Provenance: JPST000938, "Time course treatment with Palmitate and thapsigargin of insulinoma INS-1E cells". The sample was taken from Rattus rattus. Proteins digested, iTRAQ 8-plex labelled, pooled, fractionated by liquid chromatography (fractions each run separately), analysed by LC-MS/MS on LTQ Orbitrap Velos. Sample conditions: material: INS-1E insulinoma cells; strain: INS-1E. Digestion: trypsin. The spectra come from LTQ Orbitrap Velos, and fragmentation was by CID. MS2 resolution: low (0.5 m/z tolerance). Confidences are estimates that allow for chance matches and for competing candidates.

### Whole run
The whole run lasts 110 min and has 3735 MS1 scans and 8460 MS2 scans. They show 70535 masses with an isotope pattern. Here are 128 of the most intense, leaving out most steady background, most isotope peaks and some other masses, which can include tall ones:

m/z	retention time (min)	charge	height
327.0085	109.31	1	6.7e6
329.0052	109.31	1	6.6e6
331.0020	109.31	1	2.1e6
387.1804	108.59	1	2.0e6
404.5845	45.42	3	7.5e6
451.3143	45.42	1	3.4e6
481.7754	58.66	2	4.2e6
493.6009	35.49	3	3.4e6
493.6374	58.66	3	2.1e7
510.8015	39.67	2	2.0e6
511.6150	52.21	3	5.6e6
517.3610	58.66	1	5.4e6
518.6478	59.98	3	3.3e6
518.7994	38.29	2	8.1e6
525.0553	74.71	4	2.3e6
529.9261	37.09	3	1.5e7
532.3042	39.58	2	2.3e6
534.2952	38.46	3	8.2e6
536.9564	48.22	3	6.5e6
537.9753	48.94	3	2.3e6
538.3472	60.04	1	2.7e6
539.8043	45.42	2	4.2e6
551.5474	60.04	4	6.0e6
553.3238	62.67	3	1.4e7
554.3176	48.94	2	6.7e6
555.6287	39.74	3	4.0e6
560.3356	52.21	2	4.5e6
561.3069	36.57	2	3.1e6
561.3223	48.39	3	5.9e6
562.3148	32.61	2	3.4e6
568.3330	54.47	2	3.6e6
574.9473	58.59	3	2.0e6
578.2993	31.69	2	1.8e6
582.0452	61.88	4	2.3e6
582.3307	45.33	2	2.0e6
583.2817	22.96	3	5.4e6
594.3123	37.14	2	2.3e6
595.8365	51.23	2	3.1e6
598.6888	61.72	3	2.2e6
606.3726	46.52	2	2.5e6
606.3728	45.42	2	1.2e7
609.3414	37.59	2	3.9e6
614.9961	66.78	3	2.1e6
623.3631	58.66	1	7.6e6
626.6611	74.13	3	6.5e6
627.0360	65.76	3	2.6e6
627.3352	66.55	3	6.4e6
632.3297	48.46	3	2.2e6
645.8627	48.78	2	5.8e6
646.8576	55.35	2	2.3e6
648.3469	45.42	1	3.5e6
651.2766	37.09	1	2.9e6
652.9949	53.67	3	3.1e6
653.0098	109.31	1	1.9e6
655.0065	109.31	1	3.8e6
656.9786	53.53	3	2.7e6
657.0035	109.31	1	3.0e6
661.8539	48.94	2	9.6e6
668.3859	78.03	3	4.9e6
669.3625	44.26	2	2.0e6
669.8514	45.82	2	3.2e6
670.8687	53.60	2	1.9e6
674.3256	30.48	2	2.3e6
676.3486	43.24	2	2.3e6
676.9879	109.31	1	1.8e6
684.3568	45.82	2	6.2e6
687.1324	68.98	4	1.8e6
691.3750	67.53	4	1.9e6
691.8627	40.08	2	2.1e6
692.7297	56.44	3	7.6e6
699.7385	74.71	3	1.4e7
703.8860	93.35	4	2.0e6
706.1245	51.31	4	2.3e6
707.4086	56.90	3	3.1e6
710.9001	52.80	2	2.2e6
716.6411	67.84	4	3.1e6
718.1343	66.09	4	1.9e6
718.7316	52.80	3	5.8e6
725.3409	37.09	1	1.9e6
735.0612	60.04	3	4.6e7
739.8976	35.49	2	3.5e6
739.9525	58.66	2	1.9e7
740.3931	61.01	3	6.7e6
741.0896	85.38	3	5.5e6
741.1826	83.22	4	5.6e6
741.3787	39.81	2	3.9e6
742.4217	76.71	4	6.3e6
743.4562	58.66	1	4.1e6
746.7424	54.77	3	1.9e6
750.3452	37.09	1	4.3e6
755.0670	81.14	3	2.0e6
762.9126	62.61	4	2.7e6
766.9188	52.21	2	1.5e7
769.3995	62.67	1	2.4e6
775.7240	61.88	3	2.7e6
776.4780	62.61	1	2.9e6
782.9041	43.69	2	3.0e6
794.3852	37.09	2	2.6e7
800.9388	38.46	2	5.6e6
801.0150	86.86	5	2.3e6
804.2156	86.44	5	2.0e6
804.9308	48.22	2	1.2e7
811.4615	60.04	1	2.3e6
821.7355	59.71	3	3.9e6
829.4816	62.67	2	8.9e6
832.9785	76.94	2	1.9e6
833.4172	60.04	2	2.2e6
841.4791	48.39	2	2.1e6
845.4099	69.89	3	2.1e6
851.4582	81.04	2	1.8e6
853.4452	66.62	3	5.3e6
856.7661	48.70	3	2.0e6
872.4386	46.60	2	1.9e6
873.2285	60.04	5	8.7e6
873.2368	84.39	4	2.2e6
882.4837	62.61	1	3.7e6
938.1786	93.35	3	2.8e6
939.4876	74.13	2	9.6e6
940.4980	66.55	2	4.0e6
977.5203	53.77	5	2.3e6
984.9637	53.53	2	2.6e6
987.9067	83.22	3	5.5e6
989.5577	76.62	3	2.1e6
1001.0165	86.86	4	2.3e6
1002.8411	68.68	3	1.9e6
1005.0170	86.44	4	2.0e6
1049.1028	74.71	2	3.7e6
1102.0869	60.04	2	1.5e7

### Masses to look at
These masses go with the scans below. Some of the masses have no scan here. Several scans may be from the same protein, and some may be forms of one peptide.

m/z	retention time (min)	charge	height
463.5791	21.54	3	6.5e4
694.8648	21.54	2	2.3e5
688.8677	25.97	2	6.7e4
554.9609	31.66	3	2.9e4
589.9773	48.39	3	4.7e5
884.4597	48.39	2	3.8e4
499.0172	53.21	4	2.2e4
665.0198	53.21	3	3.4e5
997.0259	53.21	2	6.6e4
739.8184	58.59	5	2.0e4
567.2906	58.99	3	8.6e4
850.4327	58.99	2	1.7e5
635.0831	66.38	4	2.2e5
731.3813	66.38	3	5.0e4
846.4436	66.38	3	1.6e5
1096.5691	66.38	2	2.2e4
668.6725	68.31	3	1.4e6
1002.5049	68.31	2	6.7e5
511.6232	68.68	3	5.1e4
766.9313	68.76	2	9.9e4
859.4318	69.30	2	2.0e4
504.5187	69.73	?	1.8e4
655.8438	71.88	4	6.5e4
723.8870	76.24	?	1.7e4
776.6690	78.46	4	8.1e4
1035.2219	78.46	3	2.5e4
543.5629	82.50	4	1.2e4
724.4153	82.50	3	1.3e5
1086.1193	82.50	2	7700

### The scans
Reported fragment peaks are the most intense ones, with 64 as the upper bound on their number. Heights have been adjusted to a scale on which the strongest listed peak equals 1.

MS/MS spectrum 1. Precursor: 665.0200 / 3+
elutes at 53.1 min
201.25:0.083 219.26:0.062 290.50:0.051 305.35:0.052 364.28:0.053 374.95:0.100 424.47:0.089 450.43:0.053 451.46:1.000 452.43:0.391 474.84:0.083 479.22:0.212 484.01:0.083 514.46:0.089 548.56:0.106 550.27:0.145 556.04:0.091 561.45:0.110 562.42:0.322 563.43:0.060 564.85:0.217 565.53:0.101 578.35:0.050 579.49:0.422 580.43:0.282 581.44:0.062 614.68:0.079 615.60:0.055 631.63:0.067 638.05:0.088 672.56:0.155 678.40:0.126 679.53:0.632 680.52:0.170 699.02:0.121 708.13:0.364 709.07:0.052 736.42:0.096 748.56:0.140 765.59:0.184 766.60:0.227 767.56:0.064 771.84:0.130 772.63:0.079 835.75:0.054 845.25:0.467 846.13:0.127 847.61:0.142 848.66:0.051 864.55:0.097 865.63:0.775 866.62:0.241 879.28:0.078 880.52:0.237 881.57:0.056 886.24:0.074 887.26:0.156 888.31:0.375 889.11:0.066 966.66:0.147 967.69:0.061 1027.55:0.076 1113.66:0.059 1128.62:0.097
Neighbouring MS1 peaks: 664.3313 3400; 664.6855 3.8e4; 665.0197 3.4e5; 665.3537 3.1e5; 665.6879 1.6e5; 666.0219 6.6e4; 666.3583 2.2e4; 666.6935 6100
Peptide: [+304.2054]-FQVSVTM[+15.9949]DDAQK[+304.2054]
P(correct): 0.99
Other possibilities: -
Source protein: Serine/threonine-protein kinase WNK1 (Wnk1, Q9JIH7, Rattus norvegicus)
Fragment annotation:
mz,ion
451.46,y1 +K[+304.2054]
579.49,y2 +Q
290.50,y2^2
765.59,y4 +DA
880.52,y5 +D
1027.55,y6 +M[+15.9949]
514.46,y6^2
1128.62,y7 +T
564.85,y7^2
679.53,b3 +[+304.2054]-FQV
766.60,b4 +S
865.63,b5 +V
966.66,b6 +T
484.01,b6^2
1113.66,b7 +M[+15.9949]
672.56,b9^2 +DD
708.13,b10^2 +A
561.45,y2-H2O
556.04,y7-H2O^2
847.61,b5-H2O
474.84,b6-H2O^2
548.56,b7-H2O^2
562.42,b2-H2O or y2-NH3
748.56,b4-H2O or y4-NH3
771.84,y11^2 or b11^2
680.52,b3 M+1
767.56,b4 M+1
866.62,b5 M+1
881.57,y5 M+1
967.69,b6 M+1

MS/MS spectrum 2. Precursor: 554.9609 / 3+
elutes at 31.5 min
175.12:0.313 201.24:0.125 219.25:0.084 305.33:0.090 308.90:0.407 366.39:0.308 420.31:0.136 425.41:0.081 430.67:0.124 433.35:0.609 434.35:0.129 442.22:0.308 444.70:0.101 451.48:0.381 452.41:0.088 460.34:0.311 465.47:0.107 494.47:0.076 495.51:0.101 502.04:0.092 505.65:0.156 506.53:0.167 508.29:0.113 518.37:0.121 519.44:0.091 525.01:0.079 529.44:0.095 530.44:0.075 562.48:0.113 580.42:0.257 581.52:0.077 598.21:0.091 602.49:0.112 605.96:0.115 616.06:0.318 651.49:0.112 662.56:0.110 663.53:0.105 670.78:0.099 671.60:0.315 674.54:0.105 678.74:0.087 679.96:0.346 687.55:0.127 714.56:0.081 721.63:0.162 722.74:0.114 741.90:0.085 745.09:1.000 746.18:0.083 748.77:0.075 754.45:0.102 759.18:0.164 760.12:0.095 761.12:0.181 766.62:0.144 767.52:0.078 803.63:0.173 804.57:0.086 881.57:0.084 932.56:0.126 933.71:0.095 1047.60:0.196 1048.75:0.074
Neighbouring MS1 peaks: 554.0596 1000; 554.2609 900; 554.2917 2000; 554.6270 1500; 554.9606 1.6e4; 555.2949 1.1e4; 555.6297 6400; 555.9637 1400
Peptide: [+304.2054]-QLQEEDRGIDR
P(correct): 0.99
Other possibilities: -
Source protein: Calcium uniporter protein (Mcu, A6K3V1, Rattus norvegicus)
Fragment annotation:
mz,ion
175.12,y1 +R
460.34,y4 +GID
308.90,y5^2 +R
366.39,y6^2 +D
430.67,y7^2 +E
495.51,y8^2 +E
616.06,y10^2 +LQ
433.35,b1 +[+304.2054]-Q
674.54,b3 +LQ
803.63,b4 +E
932.56,b5 +E
1047.60,b6 +D
602.49,b7^2 +R
687.55,b9^2 +GI
745.09,b10^2 +D
529.44,b2-NH3
518.37,a2
434.35,b1 M+1
804.57,b4 M+1
933.71,b5 M+1
1048.75,b6 M+1

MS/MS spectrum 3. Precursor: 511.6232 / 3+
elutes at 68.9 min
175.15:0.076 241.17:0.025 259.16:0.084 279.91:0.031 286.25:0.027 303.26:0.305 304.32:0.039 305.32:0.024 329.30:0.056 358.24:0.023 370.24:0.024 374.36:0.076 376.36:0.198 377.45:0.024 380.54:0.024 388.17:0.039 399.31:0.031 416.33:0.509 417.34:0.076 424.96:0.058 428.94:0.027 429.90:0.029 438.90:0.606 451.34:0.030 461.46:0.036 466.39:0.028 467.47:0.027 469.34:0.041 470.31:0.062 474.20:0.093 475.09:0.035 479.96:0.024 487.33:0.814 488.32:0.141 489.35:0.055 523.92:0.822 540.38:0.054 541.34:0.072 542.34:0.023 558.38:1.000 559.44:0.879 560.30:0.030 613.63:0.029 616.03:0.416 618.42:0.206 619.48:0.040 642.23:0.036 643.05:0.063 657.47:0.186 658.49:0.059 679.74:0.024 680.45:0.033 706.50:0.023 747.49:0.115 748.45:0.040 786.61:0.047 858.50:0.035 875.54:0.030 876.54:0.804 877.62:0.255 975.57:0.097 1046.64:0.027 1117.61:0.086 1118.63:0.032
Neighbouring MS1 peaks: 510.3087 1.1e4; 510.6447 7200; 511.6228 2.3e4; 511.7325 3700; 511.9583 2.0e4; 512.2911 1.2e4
Peptide: [+304.2054]-ALEEEVAALQR
P(correct): 0.99
Other possibilities: -
Source protein: Centromere protein P (Cenpp, A0A1W2Q6F6, Rattus norvegicus)
Fragment annotation:
mz,ion
175.15,y1 +R
303.26,y2 +Q
416.33,y3 +L
487.33,y4 +A
558.38,y5 +A
279.91,y5^2
657.47,y6 +V
329.30,y6^2
786.61,y7 +E
376.36,b1 +[+304.2054]-A
618.42,b3 +LE
747.49,b4 +E
876.54,b5 +E
438.90,b5^2
975.57,b6 +V
1046.64,b7 +A
523.92,b7^2
1117.61,b8 +A
616.03,b9^2 +L
399.31,y3-NH3
469.34,y4-H2O
470.31,y4-NH3
541.34,y5-NH3
858.50,b5-H2O
461.46,a2
377.45,b1 M+1
417.34,y3 M+1
542.34,y5-NH3 M+1
619.48,b3 M+1
658.49,y6 M+1
748.45,b4 M+1
877.62,b5 M+1
1118.63,b8 M+1

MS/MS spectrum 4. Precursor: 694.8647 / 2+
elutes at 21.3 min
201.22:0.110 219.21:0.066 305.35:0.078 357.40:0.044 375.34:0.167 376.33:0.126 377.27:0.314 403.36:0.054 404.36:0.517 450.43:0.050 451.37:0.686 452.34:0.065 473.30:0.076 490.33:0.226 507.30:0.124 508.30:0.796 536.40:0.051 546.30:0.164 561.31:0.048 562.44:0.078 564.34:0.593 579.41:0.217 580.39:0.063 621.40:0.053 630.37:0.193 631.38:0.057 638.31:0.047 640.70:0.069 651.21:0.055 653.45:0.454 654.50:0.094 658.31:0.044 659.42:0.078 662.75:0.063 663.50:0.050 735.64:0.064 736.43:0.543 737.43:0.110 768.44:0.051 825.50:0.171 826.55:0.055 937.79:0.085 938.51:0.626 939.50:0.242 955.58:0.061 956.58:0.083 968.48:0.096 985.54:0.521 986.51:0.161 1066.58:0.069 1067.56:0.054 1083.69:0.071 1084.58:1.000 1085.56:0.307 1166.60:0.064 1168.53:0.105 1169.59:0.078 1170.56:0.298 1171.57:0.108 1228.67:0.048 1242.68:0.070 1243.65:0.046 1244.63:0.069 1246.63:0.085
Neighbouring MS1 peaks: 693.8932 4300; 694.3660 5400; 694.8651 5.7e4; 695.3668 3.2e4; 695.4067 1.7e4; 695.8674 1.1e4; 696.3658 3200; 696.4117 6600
Peptide: [+304.2054]-VC[+57.0215]GDSDK[+304.2054]
P(correct): 0.95
Other possibilities: -
Source protein: T-complex protein 1 subunit zeta (Cct6a, F7ELS2, Rattus norvegicus)
Fragment annotation:
mz,ion
451.37,y1 +K[+304.2054]
653.45,y3 +SD
768.44,y4 +D
825.50,y5 +G
985.54,y6 +C[+57.0215]
404.36,b1 +[+304.2054]-V
564.34,b2 +C[+57.0215]
621.40,b3 +G
736.43,b4 +D
938.51,b6 +SD
968.48,y6-NH3
546.30,b2-H2O
536.40,a2
452.34,y1 M+1
654.50,y3 M+1
737.43,b4 M+1
826.55,y5 M+1
939.50,b6 M+1
986.51,y6 M+1

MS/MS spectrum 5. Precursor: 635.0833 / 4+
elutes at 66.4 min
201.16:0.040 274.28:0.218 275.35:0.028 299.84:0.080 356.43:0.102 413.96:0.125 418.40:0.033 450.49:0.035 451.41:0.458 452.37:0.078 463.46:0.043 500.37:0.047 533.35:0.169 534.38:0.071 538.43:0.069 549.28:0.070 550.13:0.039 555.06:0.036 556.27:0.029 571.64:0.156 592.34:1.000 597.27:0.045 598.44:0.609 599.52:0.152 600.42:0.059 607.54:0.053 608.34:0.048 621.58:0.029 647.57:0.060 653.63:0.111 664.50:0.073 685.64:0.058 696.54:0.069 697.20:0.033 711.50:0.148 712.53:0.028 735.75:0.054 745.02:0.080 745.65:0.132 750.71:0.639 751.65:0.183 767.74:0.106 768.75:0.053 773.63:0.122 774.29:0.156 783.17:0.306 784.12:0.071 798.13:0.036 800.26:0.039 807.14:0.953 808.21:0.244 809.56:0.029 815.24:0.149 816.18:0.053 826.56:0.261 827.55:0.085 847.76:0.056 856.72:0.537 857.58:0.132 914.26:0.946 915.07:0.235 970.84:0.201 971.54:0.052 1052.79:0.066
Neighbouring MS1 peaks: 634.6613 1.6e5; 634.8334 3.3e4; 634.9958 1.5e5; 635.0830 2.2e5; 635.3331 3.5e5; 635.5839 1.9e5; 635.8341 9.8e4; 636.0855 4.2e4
Peptide: [+304.2054]-FRC[+57.0215]DTLTEGDLVDLM[+15.9949]K[+304.2054]
P(correct): 0.99
Other possibilities: -
Source protein: Carbonyl reductase [NADPH] 3 (Cbr3, B2GV72, Rattus norvegicus)
Fragment annotation:
mz,ion
451.41,y1 +K[+304.2054]
598.44,y2 +M[+15.9949]
299.84,y2^2
711.50,y3 +L
356.43,y3^2
826.56,y4 +D
413.96,y4^2
463.46,y5^2 +V
664.50,b8^2
750.71,b10^2 +GD
807.14,b11^2 +L
856.72,b12^2 +V
914.26,b13^2 +D
970.84,b14^2 +L
809.56,y4-NH3
599.52,y2 M+1
712.53,y3 M+1
827.55,y4 M+1

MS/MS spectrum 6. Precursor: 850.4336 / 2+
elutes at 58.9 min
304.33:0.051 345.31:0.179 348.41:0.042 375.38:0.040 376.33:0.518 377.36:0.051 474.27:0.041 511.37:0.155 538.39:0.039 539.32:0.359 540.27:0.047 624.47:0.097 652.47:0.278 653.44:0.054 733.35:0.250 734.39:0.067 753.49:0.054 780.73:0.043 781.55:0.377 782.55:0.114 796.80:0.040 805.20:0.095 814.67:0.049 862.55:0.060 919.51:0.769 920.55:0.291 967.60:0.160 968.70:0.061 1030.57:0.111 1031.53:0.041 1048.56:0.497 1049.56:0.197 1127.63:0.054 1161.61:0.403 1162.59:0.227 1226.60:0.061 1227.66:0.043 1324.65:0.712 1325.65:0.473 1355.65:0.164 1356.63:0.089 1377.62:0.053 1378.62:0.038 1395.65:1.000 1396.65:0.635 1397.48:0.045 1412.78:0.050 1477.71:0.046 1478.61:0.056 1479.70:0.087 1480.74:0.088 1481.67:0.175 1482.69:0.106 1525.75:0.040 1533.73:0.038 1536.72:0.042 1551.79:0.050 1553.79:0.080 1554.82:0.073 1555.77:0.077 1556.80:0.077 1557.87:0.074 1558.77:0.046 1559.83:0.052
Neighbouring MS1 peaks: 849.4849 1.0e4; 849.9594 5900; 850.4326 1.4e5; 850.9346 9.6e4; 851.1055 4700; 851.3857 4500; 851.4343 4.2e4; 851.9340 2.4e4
Peptide: [+304.2054]-AYLEGEC[+57.0215]VEGLR
P(correct): 0.99
Other possibilities: -
Source protein: Protein involved in peptide presentation (RT1.Ag, P70527, Rattus norvegicus)
Fragment annotation:
mz,ion
345.31,y3 +GLR
474.27,y4 +E
733.35,y6 +C[+57.0215]V
862.55,y7 +E
919.51,y8 +G
1048.56,y9 +E
1161.61,y10 +L
1324.65,y11 +Y
376.33,b1 +[+304.2054]-A
539.32,b2 +Y
652.47,b3 +L
781.55,b4 +E
967.60,b6 +GE
1127.63,b7 +C[+57.0215]
1226.60,b8 +V
1355.65,b9 +E
1412.78,b10 +G
1525.75,b11 +L
1030.57,y9-H2O
348.41,a1
511.37,a2
624.47,a3
753.49,a4
377.36,b1 M+1
540.27,b2 M+1
653.44,b3 M+1
734.39,y6 M+1
782.55,b4 M+1
920.55,y8 M+1
968.70,b6 M+1
1049.56,y9 M+1
1162.59,y10 M+1
1227.66,b8 M+1
1325.65,y11 M+1
1356.63,b9 M+1

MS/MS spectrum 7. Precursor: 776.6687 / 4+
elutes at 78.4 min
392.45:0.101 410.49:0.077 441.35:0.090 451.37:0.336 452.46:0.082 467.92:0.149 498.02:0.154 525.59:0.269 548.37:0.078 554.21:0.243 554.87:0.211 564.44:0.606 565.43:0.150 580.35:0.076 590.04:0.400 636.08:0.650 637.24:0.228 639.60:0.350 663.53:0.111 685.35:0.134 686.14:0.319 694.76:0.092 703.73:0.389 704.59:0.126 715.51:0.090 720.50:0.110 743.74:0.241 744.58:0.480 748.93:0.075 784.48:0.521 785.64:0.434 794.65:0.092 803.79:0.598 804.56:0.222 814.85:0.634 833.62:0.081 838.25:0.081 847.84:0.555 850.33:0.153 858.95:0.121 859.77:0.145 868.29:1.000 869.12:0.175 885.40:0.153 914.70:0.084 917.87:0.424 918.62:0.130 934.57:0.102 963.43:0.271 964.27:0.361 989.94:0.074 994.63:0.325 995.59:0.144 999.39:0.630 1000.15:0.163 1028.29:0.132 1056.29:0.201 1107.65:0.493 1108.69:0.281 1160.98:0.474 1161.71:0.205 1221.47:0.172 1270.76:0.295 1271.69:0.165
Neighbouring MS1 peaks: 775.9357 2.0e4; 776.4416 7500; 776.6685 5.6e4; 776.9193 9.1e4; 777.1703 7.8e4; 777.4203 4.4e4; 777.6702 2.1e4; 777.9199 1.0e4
Peptide: [+304.2054]-QM[+15.9949]GFPLIYVEAEQVEDDRVLK[+304.2054]
P(correct): 0.99
Other possibilities: -
Source protein: Aminopeptidase (Npepps, F1M9V7, Rattus norvegicus)
Fragment annotation:
mz,ion
451.37,y1 +K[+304.2054]
564.44,y2 +L
663.53,y3 +V
410.49,y4^2 +R
934.57,y5 +D
467.92,y5^2
525.59,y6^2 +D
590.04,y7^2 +E
639.60,y8^2 +V
803.79,y11^2 +AEQ
868.29,y12^2 +E
917.87,y13^2 +V
999.39,y14^2 +Y
1160.98,y17^2 +PLI
580.35,b2 +[+304.2054]-QM[+15.9949]
784.48,b4 +GF
994.63,b6 +PL
1107.65,b7 +I
1270.76,b8 +Y
850.33,b12^2
963.43,b14^2 +QV
1028.29,b15^2 +E
1221.47,b18^2 +DDR
1161.71,y7-NH3
794.65,y11-H2O^2
989.94,y14-H2O^2
452.46,y1 M+1
565.43,y2 M+1
995.59,b6 M+1
1108.69,b7 M+1
1271.69,b8 M+1

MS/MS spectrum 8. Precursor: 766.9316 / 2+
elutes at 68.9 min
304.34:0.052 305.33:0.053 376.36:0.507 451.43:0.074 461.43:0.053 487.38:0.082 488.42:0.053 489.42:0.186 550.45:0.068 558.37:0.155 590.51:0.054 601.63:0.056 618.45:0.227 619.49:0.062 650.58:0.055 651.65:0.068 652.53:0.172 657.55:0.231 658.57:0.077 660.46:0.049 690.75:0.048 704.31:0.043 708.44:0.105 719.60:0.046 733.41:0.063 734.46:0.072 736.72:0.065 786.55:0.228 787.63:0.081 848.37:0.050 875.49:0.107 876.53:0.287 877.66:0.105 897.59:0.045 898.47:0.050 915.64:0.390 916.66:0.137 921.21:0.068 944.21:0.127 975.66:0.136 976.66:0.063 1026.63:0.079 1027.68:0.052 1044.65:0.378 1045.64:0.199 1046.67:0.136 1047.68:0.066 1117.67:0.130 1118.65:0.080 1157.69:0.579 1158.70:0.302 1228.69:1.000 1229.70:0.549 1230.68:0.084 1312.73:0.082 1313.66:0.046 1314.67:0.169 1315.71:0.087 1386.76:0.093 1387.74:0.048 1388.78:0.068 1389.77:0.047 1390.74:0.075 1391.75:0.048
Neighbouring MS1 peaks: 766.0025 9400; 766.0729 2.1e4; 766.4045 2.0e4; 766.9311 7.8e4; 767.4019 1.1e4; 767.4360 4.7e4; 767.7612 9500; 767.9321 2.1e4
Same neutral mass as scan 3, in a different charge state and at about the same time. The peaks in common include that scan's b5, b6, b7, b8, y4, y5, y6 and y7.
Peptide: [+304.2054]-ALEEEVAALQR
P(correct): 0.99
Other possibilities: -
Source protein: Centromere protein P (Cenpp, A0A1W2Q6F6, Rattus norvegicus)
Fragment annotation:
mz,ion
487.38,y4
558.37,y5 +A
657.55,y6 +V
786.55,y7 +E
915.64,y8 +E
1044.65,y9 +E
1157.69,y10 +L
376.36,b1 +[+304.2054]-A
489.42,b2 +L
618.45,b3 +E
876.53,b5 +EE
975.66,b6 +V
1046.67,b7 +A
1117.67,b8 +A
897.59,y8-H2O
898.47,y8-NH3
1026.63,y9-H2O
461.43,a2
590.51,a3
719.60,a4
619.49,b3 M+1
658.57,y6 M+1
787.63,y7 M+1
877.66,b5 M+1
916.66,y8 M+1
976.66,b6 M+1
1045.64,y9 M+1
1047.68,b7 M+1
1118.65,b8 M+1
1158.70,y10 M+1

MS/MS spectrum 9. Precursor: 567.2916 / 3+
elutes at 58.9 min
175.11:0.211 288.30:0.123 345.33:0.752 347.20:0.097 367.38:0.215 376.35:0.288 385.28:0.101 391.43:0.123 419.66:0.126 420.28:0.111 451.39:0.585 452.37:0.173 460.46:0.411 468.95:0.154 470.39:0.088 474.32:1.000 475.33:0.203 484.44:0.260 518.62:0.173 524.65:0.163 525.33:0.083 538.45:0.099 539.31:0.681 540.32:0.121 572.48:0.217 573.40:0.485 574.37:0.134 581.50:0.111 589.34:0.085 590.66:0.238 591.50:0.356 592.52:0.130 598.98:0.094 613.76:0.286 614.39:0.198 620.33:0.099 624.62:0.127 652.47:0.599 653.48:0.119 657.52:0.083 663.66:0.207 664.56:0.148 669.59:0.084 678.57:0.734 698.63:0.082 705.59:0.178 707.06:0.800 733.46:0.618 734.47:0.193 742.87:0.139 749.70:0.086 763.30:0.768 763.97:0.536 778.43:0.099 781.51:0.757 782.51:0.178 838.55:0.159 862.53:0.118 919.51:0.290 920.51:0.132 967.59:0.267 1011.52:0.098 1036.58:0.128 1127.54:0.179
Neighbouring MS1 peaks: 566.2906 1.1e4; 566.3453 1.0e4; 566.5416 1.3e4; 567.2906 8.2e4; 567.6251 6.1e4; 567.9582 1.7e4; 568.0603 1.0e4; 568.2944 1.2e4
The same neutral mass as scan 6, at another charge and at about the same time. Shared peaks include scan 6's b4, b6, b7, y3, y4, y6, y7 and y8.
Peptide: [+304.2054]-AYLEGEC[+57.0215]VEGLR
P(correct): 0.99
Other possibilities: -
Source protein: Protein involved in peptide presentation (RT1.Ag, P70527, Rattus norvegicus)
Fragment annotation:
mz,ion
175.11,y1 +R
288.30,y2 +L
345.33,y3 +G
474.32,y4 +E
573.40,y5 +V
733.46,y6 +C[+57.0215]
367.38,y6^2
862.53,y7 +E
919.51,y8 +G
460.46,y8^2
581.50,y10^2 +LE
376.35,b1 +[+304.2054]-A
539.31,b2 +Y
652.47,b3 +L
781.51,b4 +E
838.55,b5 +G
967.59,b6 +E
484.44,b6^2
1127.54,b7 +C[+57.0215]
678.57,b9^2 +VE
707.06,b10^2 +G
763.30,b11^2 +L
451.39,y8-H2O^2
572.48,y10-H2O^2
669.59,b9-H2O^2
475.33,y4 M+1
540.32,b2 M+1
574.37,y5 M+1
653.48,b3 M+1
734.47,y6 M+1
782.51,b4 M+1
920.51,y8 M+1

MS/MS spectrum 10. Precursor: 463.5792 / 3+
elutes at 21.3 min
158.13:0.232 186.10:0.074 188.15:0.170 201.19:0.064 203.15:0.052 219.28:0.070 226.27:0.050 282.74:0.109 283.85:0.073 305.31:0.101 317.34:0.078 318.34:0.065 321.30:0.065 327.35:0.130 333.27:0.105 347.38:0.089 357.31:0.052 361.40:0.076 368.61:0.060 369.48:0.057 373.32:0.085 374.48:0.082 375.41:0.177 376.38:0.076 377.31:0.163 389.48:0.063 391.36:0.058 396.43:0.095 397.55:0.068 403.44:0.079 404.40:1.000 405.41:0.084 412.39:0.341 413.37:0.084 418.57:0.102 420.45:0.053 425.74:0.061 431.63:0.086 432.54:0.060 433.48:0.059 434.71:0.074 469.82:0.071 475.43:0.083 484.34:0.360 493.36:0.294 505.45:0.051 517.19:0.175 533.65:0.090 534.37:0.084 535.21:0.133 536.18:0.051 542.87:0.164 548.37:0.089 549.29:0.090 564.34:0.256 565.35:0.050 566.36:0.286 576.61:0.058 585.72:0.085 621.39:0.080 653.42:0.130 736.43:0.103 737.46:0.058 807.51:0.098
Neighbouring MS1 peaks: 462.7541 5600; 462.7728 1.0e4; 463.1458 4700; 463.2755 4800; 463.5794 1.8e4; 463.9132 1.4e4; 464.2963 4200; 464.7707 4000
Same neutral mass as scan 4, in a different charge state and at about the same time. Recurring here: that scan's b1, b2, b3, b4 and y3.
Peptide: [+304.2054]-VC[+57.0215]GDSDK[+304.2054]
P(correct): 0.98
Other possibilities: -
Source protein: T-complex protein 1 subunit zeta (Cct6a, F7ELS2, Rattus norvegicus)
Fragment annotation:
mz,ion
226.27,y1^2 +K[+304.2054]
566.36,y2 +D
653.42,y3 +S
327.35,y3^2
493.36,y6^2 +C[+57.0215]GD
404.40,b1 +[+304.2054]-V
564.34,b2 +C[+57.0215]
621.39,b3 +G
736.43,b4 +D
412.39,b5^2 +S
469.82,b6^2 +D
548.37,y2-H2O
484.34,y6-H2O^2
405.41,b1 M+1
565.35,b2 M+1
737.46,b4 M+1

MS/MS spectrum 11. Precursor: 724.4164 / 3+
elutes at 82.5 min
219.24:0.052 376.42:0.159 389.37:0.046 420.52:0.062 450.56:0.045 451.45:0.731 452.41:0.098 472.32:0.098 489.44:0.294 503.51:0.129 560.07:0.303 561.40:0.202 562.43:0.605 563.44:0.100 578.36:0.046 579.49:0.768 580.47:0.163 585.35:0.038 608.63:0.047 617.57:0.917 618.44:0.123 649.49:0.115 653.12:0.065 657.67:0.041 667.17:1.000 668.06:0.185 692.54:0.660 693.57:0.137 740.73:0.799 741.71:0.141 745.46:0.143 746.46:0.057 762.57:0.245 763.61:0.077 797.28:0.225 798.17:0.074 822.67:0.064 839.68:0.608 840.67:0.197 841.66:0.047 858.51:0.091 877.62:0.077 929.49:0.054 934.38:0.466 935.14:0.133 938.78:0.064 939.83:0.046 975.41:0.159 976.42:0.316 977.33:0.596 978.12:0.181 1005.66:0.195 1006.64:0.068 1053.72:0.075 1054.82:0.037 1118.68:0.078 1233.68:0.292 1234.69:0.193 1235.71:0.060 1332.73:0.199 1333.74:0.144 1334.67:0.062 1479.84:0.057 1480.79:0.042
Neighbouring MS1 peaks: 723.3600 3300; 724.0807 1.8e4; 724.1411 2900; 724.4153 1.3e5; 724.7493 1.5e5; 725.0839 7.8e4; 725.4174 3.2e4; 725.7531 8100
Peptide: [+304.2054]-ALC[+57.0215]IDQLDVFLQK[+304.2054]
P(correct): 0.99
Other possibilities: -
Source protein: RNA binding motif protein 26 (Rbm26, D3ZRC3, Rattus norvegicus)
Fragment annotation:
mz,ion
451.45,y1 +K[+304.2054]
579.49,y2 +Q
692.54,y3 +L
839.68,y4 +F
420.52,y4^2
938.78,y5 +V
1053.72,y6 +D
376.42,b1 +[+304.2054]-A
489.44,b2 +L
649.49,b3 +C[+57.0215]
762.57,b4 +I
877.62,b5 +D
1005.66,b6 +Q
503.51,b6^2
1118.68,b7 +L
560.07,b7^2
1233.68,b8 +D
617.57,b8^2
1332.73,b9 +V
667.17,b9^2
1479.84,b10 +F
740.73,b10^2
797.28,b11^2 +L
561.40,y2-H2O
562.43,y2-NH3
822.67,y4-NH3
608.63,b8-H2O^2
452.41,y1 M+1
563.44,y2-NH3 M+1
580.47,y2 M+1
693.57,y3 M+1
763.61,b4 M+1
840.67,y4 M+1
939.83,y5 M+1
1006.64,b6 M+1
1054.82,y6 M+1
1234.69,b8 M+1
1333.74,b9 M+1
1480.79,b10 M+1

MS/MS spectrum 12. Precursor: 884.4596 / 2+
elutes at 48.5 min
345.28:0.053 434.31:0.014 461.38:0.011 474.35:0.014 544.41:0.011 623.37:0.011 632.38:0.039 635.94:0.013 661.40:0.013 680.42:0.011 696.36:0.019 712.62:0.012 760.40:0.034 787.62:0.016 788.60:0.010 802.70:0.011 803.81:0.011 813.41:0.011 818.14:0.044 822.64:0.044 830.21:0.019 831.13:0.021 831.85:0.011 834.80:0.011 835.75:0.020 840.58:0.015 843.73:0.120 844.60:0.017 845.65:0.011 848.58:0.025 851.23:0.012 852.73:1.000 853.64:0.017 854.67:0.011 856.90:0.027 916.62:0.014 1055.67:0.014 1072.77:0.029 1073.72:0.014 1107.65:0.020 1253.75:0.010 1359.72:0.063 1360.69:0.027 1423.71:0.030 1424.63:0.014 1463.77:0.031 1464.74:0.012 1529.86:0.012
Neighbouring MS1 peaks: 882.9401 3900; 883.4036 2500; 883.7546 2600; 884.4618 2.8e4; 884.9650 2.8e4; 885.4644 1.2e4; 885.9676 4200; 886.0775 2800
Peptide: [+304.2054]-EM[+15.9949]DRETLIDVAR
P(correct): 0.90
Other possibilities: -
Source protein: T-complex protein 1 subunit zeta (Cct6a, F7ELS2, Rattus norvegicus)
Fragment annotation:
mz,ion
345.28,y3 +VAR
1072.77,y9
852.73,b4
1423.71,b9
853.64,b4 M+1
1073.72,y9 M+1
1424.63,b9 M+1

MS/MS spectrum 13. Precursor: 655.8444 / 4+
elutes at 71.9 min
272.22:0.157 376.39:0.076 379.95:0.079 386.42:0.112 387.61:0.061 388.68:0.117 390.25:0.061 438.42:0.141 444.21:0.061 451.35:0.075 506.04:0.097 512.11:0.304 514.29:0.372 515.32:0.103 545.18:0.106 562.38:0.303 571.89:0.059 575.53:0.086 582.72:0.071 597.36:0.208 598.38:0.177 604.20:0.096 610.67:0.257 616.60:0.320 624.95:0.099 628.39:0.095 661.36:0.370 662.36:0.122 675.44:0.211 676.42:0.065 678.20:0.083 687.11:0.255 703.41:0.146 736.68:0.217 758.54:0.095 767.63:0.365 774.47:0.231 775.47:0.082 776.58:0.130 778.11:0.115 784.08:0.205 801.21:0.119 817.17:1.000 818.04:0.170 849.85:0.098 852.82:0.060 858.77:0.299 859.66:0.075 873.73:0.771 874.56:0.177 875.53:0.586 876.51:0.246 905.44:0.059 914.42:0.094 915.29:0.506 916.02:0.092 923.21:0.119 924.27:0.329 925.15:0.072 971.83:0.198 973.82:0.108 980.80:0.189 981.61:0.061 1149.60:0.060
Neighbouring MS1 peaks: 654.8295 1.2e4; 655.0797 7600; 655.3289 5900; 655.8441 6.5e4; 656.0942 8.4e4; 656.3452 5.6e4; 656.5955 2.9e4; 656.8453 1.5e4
Peptide: [+304.2054]-AGELTEDEVERVITIM[+15.9949]QNPR
P(correct): 0.99
Other possibilities: -
Source protein: Small ribosomal subunit protein uS13 (Rps18, P62271, Rattus norvegicus)
Fragment annotation:
mz,ion
272.22,y2 +PR
386.42,y3 +N
514.29,y4 +Q
661.36,y5 +M[+15.9949]
774.47,y6 +I
875.53,y7 +T
438.42,y7^2
687.11,y11^2
736.68,y12^2 +V
801.21,y13^2 +E
858.77,y14^2 +D
923.21,y15^2 +E
973.82,y16^2 +T
376.39,b1 +[+304.2054]-A
562.38,b3 +GE
675.44,b4 +L
776.58,b5 +T
905.44,b6 +E
1149.60,b8 +DE
575.53,b8^2
767.63,b11^2 +VER
817.17,b12^2 +V
873.73,b13^2 +I
924.27,b14^2 +T
980.80,b15^2 +I
758.54,b11-H2O^2 or b5-H2O
515.32,y4 M+1
662.36,y5 M+1
676.42,b4 M+1
775.47,y6 M+1
876.51,y7 M+1

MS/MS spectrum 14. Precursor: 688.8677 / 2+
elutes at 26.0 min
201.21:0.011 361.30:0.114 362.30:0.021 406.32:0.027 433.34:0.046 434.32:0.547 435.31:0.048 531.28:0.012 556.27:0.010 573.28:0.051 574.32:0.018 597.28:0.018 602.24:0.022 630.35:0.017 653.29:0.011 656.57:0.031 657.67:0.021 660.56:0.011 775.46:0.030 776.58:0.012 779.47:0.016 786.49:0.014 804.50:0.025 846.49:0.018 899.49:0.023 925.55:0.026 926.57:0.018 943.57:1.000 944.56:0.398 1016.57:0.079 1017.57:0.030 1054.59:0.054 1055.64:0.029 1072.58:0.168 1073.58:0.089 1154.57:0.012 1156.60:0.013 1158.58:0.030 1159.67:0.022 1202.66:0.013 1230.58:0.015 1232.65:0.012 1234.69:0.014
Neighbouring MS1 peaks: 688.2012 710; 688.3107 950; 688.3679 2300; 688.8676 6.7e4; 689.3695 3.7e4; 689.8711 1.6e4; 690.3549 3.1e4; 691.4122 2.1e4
Peptide: [+304.2054]-EPATTPDSVR
P(correct): 0.99
Other possibilities: -
Source protein: TAF6-like RNA polymerase II p300/CBP-associated factor-associated factor 65 kDa subunit 6L (Taf6l, A0A9K3Y8B8, Rattus norvegicus)
Fragment annotation:
mz,ion
361.30,y3 +SVR
573.28,y5 +PD
775.46,y7 +TT
943.57,y9 +PA
434.32,b1 +[+304.2054]-E
804.50,b5
1016.57,b7 +PD
1202.66,b9 +SV
925.55,y9-H2O
786.49,b5-H2O
406.32,a1
362.30,y3 M+1
435.31,b1 M+1
776.58,y7 M+1
944.56,y9 M+1
1017.57,b7 M+1

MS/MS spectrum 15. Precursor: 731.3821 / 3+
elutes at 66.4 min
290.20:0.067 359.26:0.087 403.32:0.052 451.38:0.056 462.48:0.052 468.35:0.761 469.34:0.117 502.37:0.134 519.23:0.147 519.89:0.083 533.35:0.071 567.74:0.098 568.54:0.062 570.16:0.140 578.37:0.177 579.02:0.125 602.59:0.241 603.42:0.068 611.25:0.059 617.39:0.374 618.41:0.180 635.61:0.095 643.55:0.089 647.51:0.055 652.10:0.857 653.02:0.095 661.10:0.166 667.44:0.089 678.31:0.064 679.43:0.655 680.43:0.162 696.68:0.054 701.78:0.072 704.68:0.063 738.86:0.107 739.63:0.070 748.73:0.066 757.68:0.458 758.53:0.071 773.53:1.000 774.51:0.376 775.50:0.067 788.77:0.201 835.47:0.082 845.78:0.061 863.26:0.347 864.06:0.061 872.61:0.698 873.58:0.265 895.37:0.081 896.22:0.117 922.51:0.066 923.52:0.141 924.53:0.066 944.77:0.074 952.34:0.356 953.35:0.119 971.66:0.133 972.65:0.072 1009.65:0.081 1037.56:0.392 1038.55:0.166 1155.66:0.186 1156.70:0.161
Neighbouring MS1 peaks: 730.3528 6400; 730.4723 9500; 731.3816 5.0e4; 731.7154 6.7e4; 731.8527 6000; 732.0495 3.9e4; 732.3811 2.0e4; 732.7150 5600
Peptide: [+304.2054]-YPNPM[+15.9949]NPSVVGVDVLDR
P(correct): 0.99
Other possibilities: -
Source protein: PRELI domain containing protein 3B (Prelid3b, Q6P9U4, Rattus norvegicus)
Fragment annotation:
mz,ion
290.20,y2 +DR
403.32,y3 +L
502.37,y4 +V
617.39,y5 +D
773.53,y7 +GV
872.61,y8 +V
971.66,y9 +V
1155.66,y11 +PS
578.37,y11^2
635.61,y12^2 +N
757.68,y14^2 +PM[+15.9949]
863.26,y16^2 +PN
468.35,b1 +[+304.2054]-Y
679.43,b3 +PN
923.52,b5 +PM[+15.9949]
1037.56,b6 +N
661.10,b9^2 +PSV
738.86,b11^2 +VG
788.77,b12^2 +V
952.34,b15^2 +DVL
1009.65,b16^2 +D
602.59,b8-H2O^2
652.10,b9-H2O^2
469.34,b1 M+1
618.41,y5 M+1
680.43,b3 M+1
774.51,y7 M+1
873.58,y8 M+1
924.53,b5 M+1
972.65,y9 M+1
1038.55,b6 M+1
1156.70,y11 M+1

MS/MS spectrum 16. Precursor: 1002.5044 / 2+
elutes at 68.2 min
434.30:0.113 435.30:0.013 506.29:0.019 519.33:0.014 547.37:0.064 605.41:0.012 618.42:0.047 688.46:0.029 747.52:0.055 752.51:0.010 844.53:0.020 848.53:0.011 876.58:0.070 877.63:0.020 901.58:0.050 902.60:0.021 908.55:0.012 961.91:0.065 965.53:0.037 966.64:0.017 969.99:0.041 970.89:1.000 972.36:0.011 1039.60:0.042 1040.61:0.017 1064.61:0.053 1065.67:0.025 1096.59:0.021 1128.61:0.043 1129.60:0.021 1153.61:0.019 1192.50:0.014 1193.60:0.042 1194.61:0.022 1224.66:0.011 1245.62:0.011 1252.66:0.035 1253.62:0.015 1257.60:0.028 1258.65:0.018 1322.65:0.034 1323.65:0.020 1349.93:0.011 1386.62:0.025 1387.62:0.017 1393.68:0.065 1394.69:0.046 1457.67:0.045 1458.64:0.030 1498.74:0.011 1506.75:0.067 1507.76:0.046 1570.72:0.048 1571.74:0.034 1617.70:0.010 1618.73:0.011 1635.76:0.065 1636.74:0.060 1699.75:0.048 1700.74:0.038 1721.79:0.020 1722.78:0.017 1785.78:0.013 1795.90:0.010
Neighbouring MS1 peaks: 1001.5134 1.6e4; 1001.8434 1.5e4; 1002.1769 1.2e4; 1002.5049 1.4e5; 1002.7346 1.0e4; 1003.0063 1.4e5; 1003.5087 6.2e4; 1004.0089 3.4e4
Peptide: [+304.2054]-EIAEEYGGVM[+15.9949]VSFPR
P(correct): 0.99
Other possibilities: -
Source protein: Vigilin (Hdlbp, Q9Z1A6, Rattus norvegicus)
Fragment annotation:
mz,ion
506.29,y4
605.41,y5 +V
965.53,y9
1128.61,y10 +Y
1257.60,y11 +E
1386.62,y12 +E
1457.67,y13 +A
1570.72,y14 +I
434.30,b1 +[+304.2054]-E
547.37,b2 +I
618.42,b3 +A
747.52,b4 +E
876.58,b5 +E
1039.60,b6 +Y
1096.59,b7 +G
1153.61,b8 +G
1252.66,b9 +V
1498.74,b11 +M[+15.9949]V
435.30,b1 M+1
877.63,b5 M+1
966.64,y9 M+1
1040.61,b6 M+1
1129.60,y10 M+1
1253.62,b9 M+1
1258.65,y11 M+1
1387.62,y12 M+1
1458.64,y13 M+1
1571.74,y14 M+1

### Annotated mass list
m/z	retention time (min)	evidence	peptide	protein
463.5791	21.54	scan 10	[+304.2054]-VC[+57.0215]GDSDK[+304.2054]	Cct6a
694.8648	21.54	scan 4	[+304.2054]-VC[+57.0215]GDSDK[+304.2054]	Cct6a
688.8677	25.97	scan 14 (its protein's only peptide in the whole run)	[+304.2054]-EPATTPDSVR	Taf6l (rests on one peptide)
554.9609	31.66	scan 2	[+304.2054]-QLQEEDRGIDR	Mcu
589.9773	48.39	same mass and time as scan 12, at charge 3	[+304.2054]-EM[+15.9949]DRETLIDVAR	Cct6a
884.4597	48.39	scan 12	[+304.2054]-EM[+15.9949]DRETLIDVAR	Cct6a
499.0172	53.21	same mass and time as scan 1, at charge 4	[+304.2054]-FQVSVTM[+15.9949]DDAQK[+304.2054]	Wnk1
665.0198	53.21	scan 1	[+304.2054]-FQVSVTM[+15.9949]DDAQK[+304.2054]	Wnk1
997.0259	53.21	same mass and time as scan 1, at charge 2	[+304.2054]-FQVSVTM[+15.9949]DDAQK[+304.2054]	Wnk1
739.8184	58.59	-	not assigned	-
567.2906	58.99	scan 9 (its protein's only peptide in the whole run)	[+304.2054]-AYLEGEC[+57.0215]VEGLR	RT1.Ag (rests on one peptide)
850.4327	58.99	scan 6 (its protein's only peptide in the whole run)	[+304.2054]-AYLEGEC[+57.0215]VEGLR	RT1.Ag (rests on one peptide)
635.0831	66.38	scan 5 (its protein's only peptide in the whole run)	[+304.2054]-FRC[+57.0215]DTLTEGDLVDLM[+15.9949]K[+304.2054]	Cbr3 (rests on one peptide)
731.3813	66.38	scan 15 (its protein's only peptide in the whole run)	[+304.2054]-YPNPM[+15.9949]NPSVVGVDVLDR	Prelid3b (rests on one peptide)
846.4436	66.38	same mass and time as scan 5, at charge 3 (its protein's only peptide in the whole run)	[+304.2054]-FRC[+57.0215]DTLTEGDLVDLM[+15.9949]K[+304.2054]	Cbr3 (rests on one peptide)
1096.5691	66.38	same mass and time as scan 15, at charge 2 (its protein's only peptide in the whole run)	[+304.2054]-YPNPM[+15.9949]NPSVVGVDVLDR	Prelid3b (rests on one peptide)
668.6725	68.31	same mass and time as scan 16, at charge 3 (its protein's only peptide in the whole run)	[+304.2054]-EIAEEYGGVM[+15.9949]VSFPR	Hdlbp (rests on one peptide)
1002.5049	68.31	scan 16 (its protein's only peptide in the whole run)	[+304.2054]-EIAEEYGGVM[+15.9949]VSFPR	Hdlbp (rests on one peptide)
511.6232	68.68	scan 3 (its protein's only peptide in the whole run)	[+304.2054]-ALEEEVAALQR	Cenpp (rests on one peptide)
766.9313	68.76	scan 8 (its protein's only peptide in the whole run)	[+304.2054]-ALEEEVAALQR	Cenpp (rests on one peptide)
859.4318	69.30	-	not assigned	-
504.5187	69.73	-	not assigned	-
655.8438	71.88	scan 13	[+304.2054]-AGELTEDEVERVITIM[+15.9949]QNPR	Rps18
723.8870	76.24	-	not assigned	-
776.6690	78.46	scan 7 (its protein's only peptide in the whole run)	[+304.2054]-QM[+15.9949]GFPLIYVEAEQVEDDRVLK[+304.2054]	Npepps (rests on one peptide)
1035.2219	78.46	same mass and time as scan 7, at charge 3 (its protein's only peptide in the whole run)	[+304.2054]-QM[+15.9949]GFPLIYVEAEQVEDDRVLK[+304.2054]	Npepps (rests on one peptide)
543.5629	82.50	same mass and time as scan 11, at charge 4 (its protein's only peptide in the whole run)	[+304.2054]-ALC[+57.0215]IDQLDVFLQK[+304.2054]	Rbm26 (rests on one peptide)
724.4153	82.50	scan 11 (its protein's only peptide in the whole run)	[+304.2054]-ALC[+57.0215]IDQLDVFLQK[+304.2054]	Rbm26 (rests on one peptide)
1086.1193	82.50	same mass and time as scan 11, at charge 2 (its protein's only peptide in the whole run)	[+304.2054]-ALC[+57.0215]IDQLDVFLQK[+304.2054]	Rbm26 (rests on one peptide)

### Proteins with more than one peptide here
- Scans 4, 10 and 12: 2 peptides of T-complex protein 1 subunit zeta (Cct6a, F7ELS2, Rattus norvegicus). These scans cover residues 142-153 and 281-287 of its 563 residues.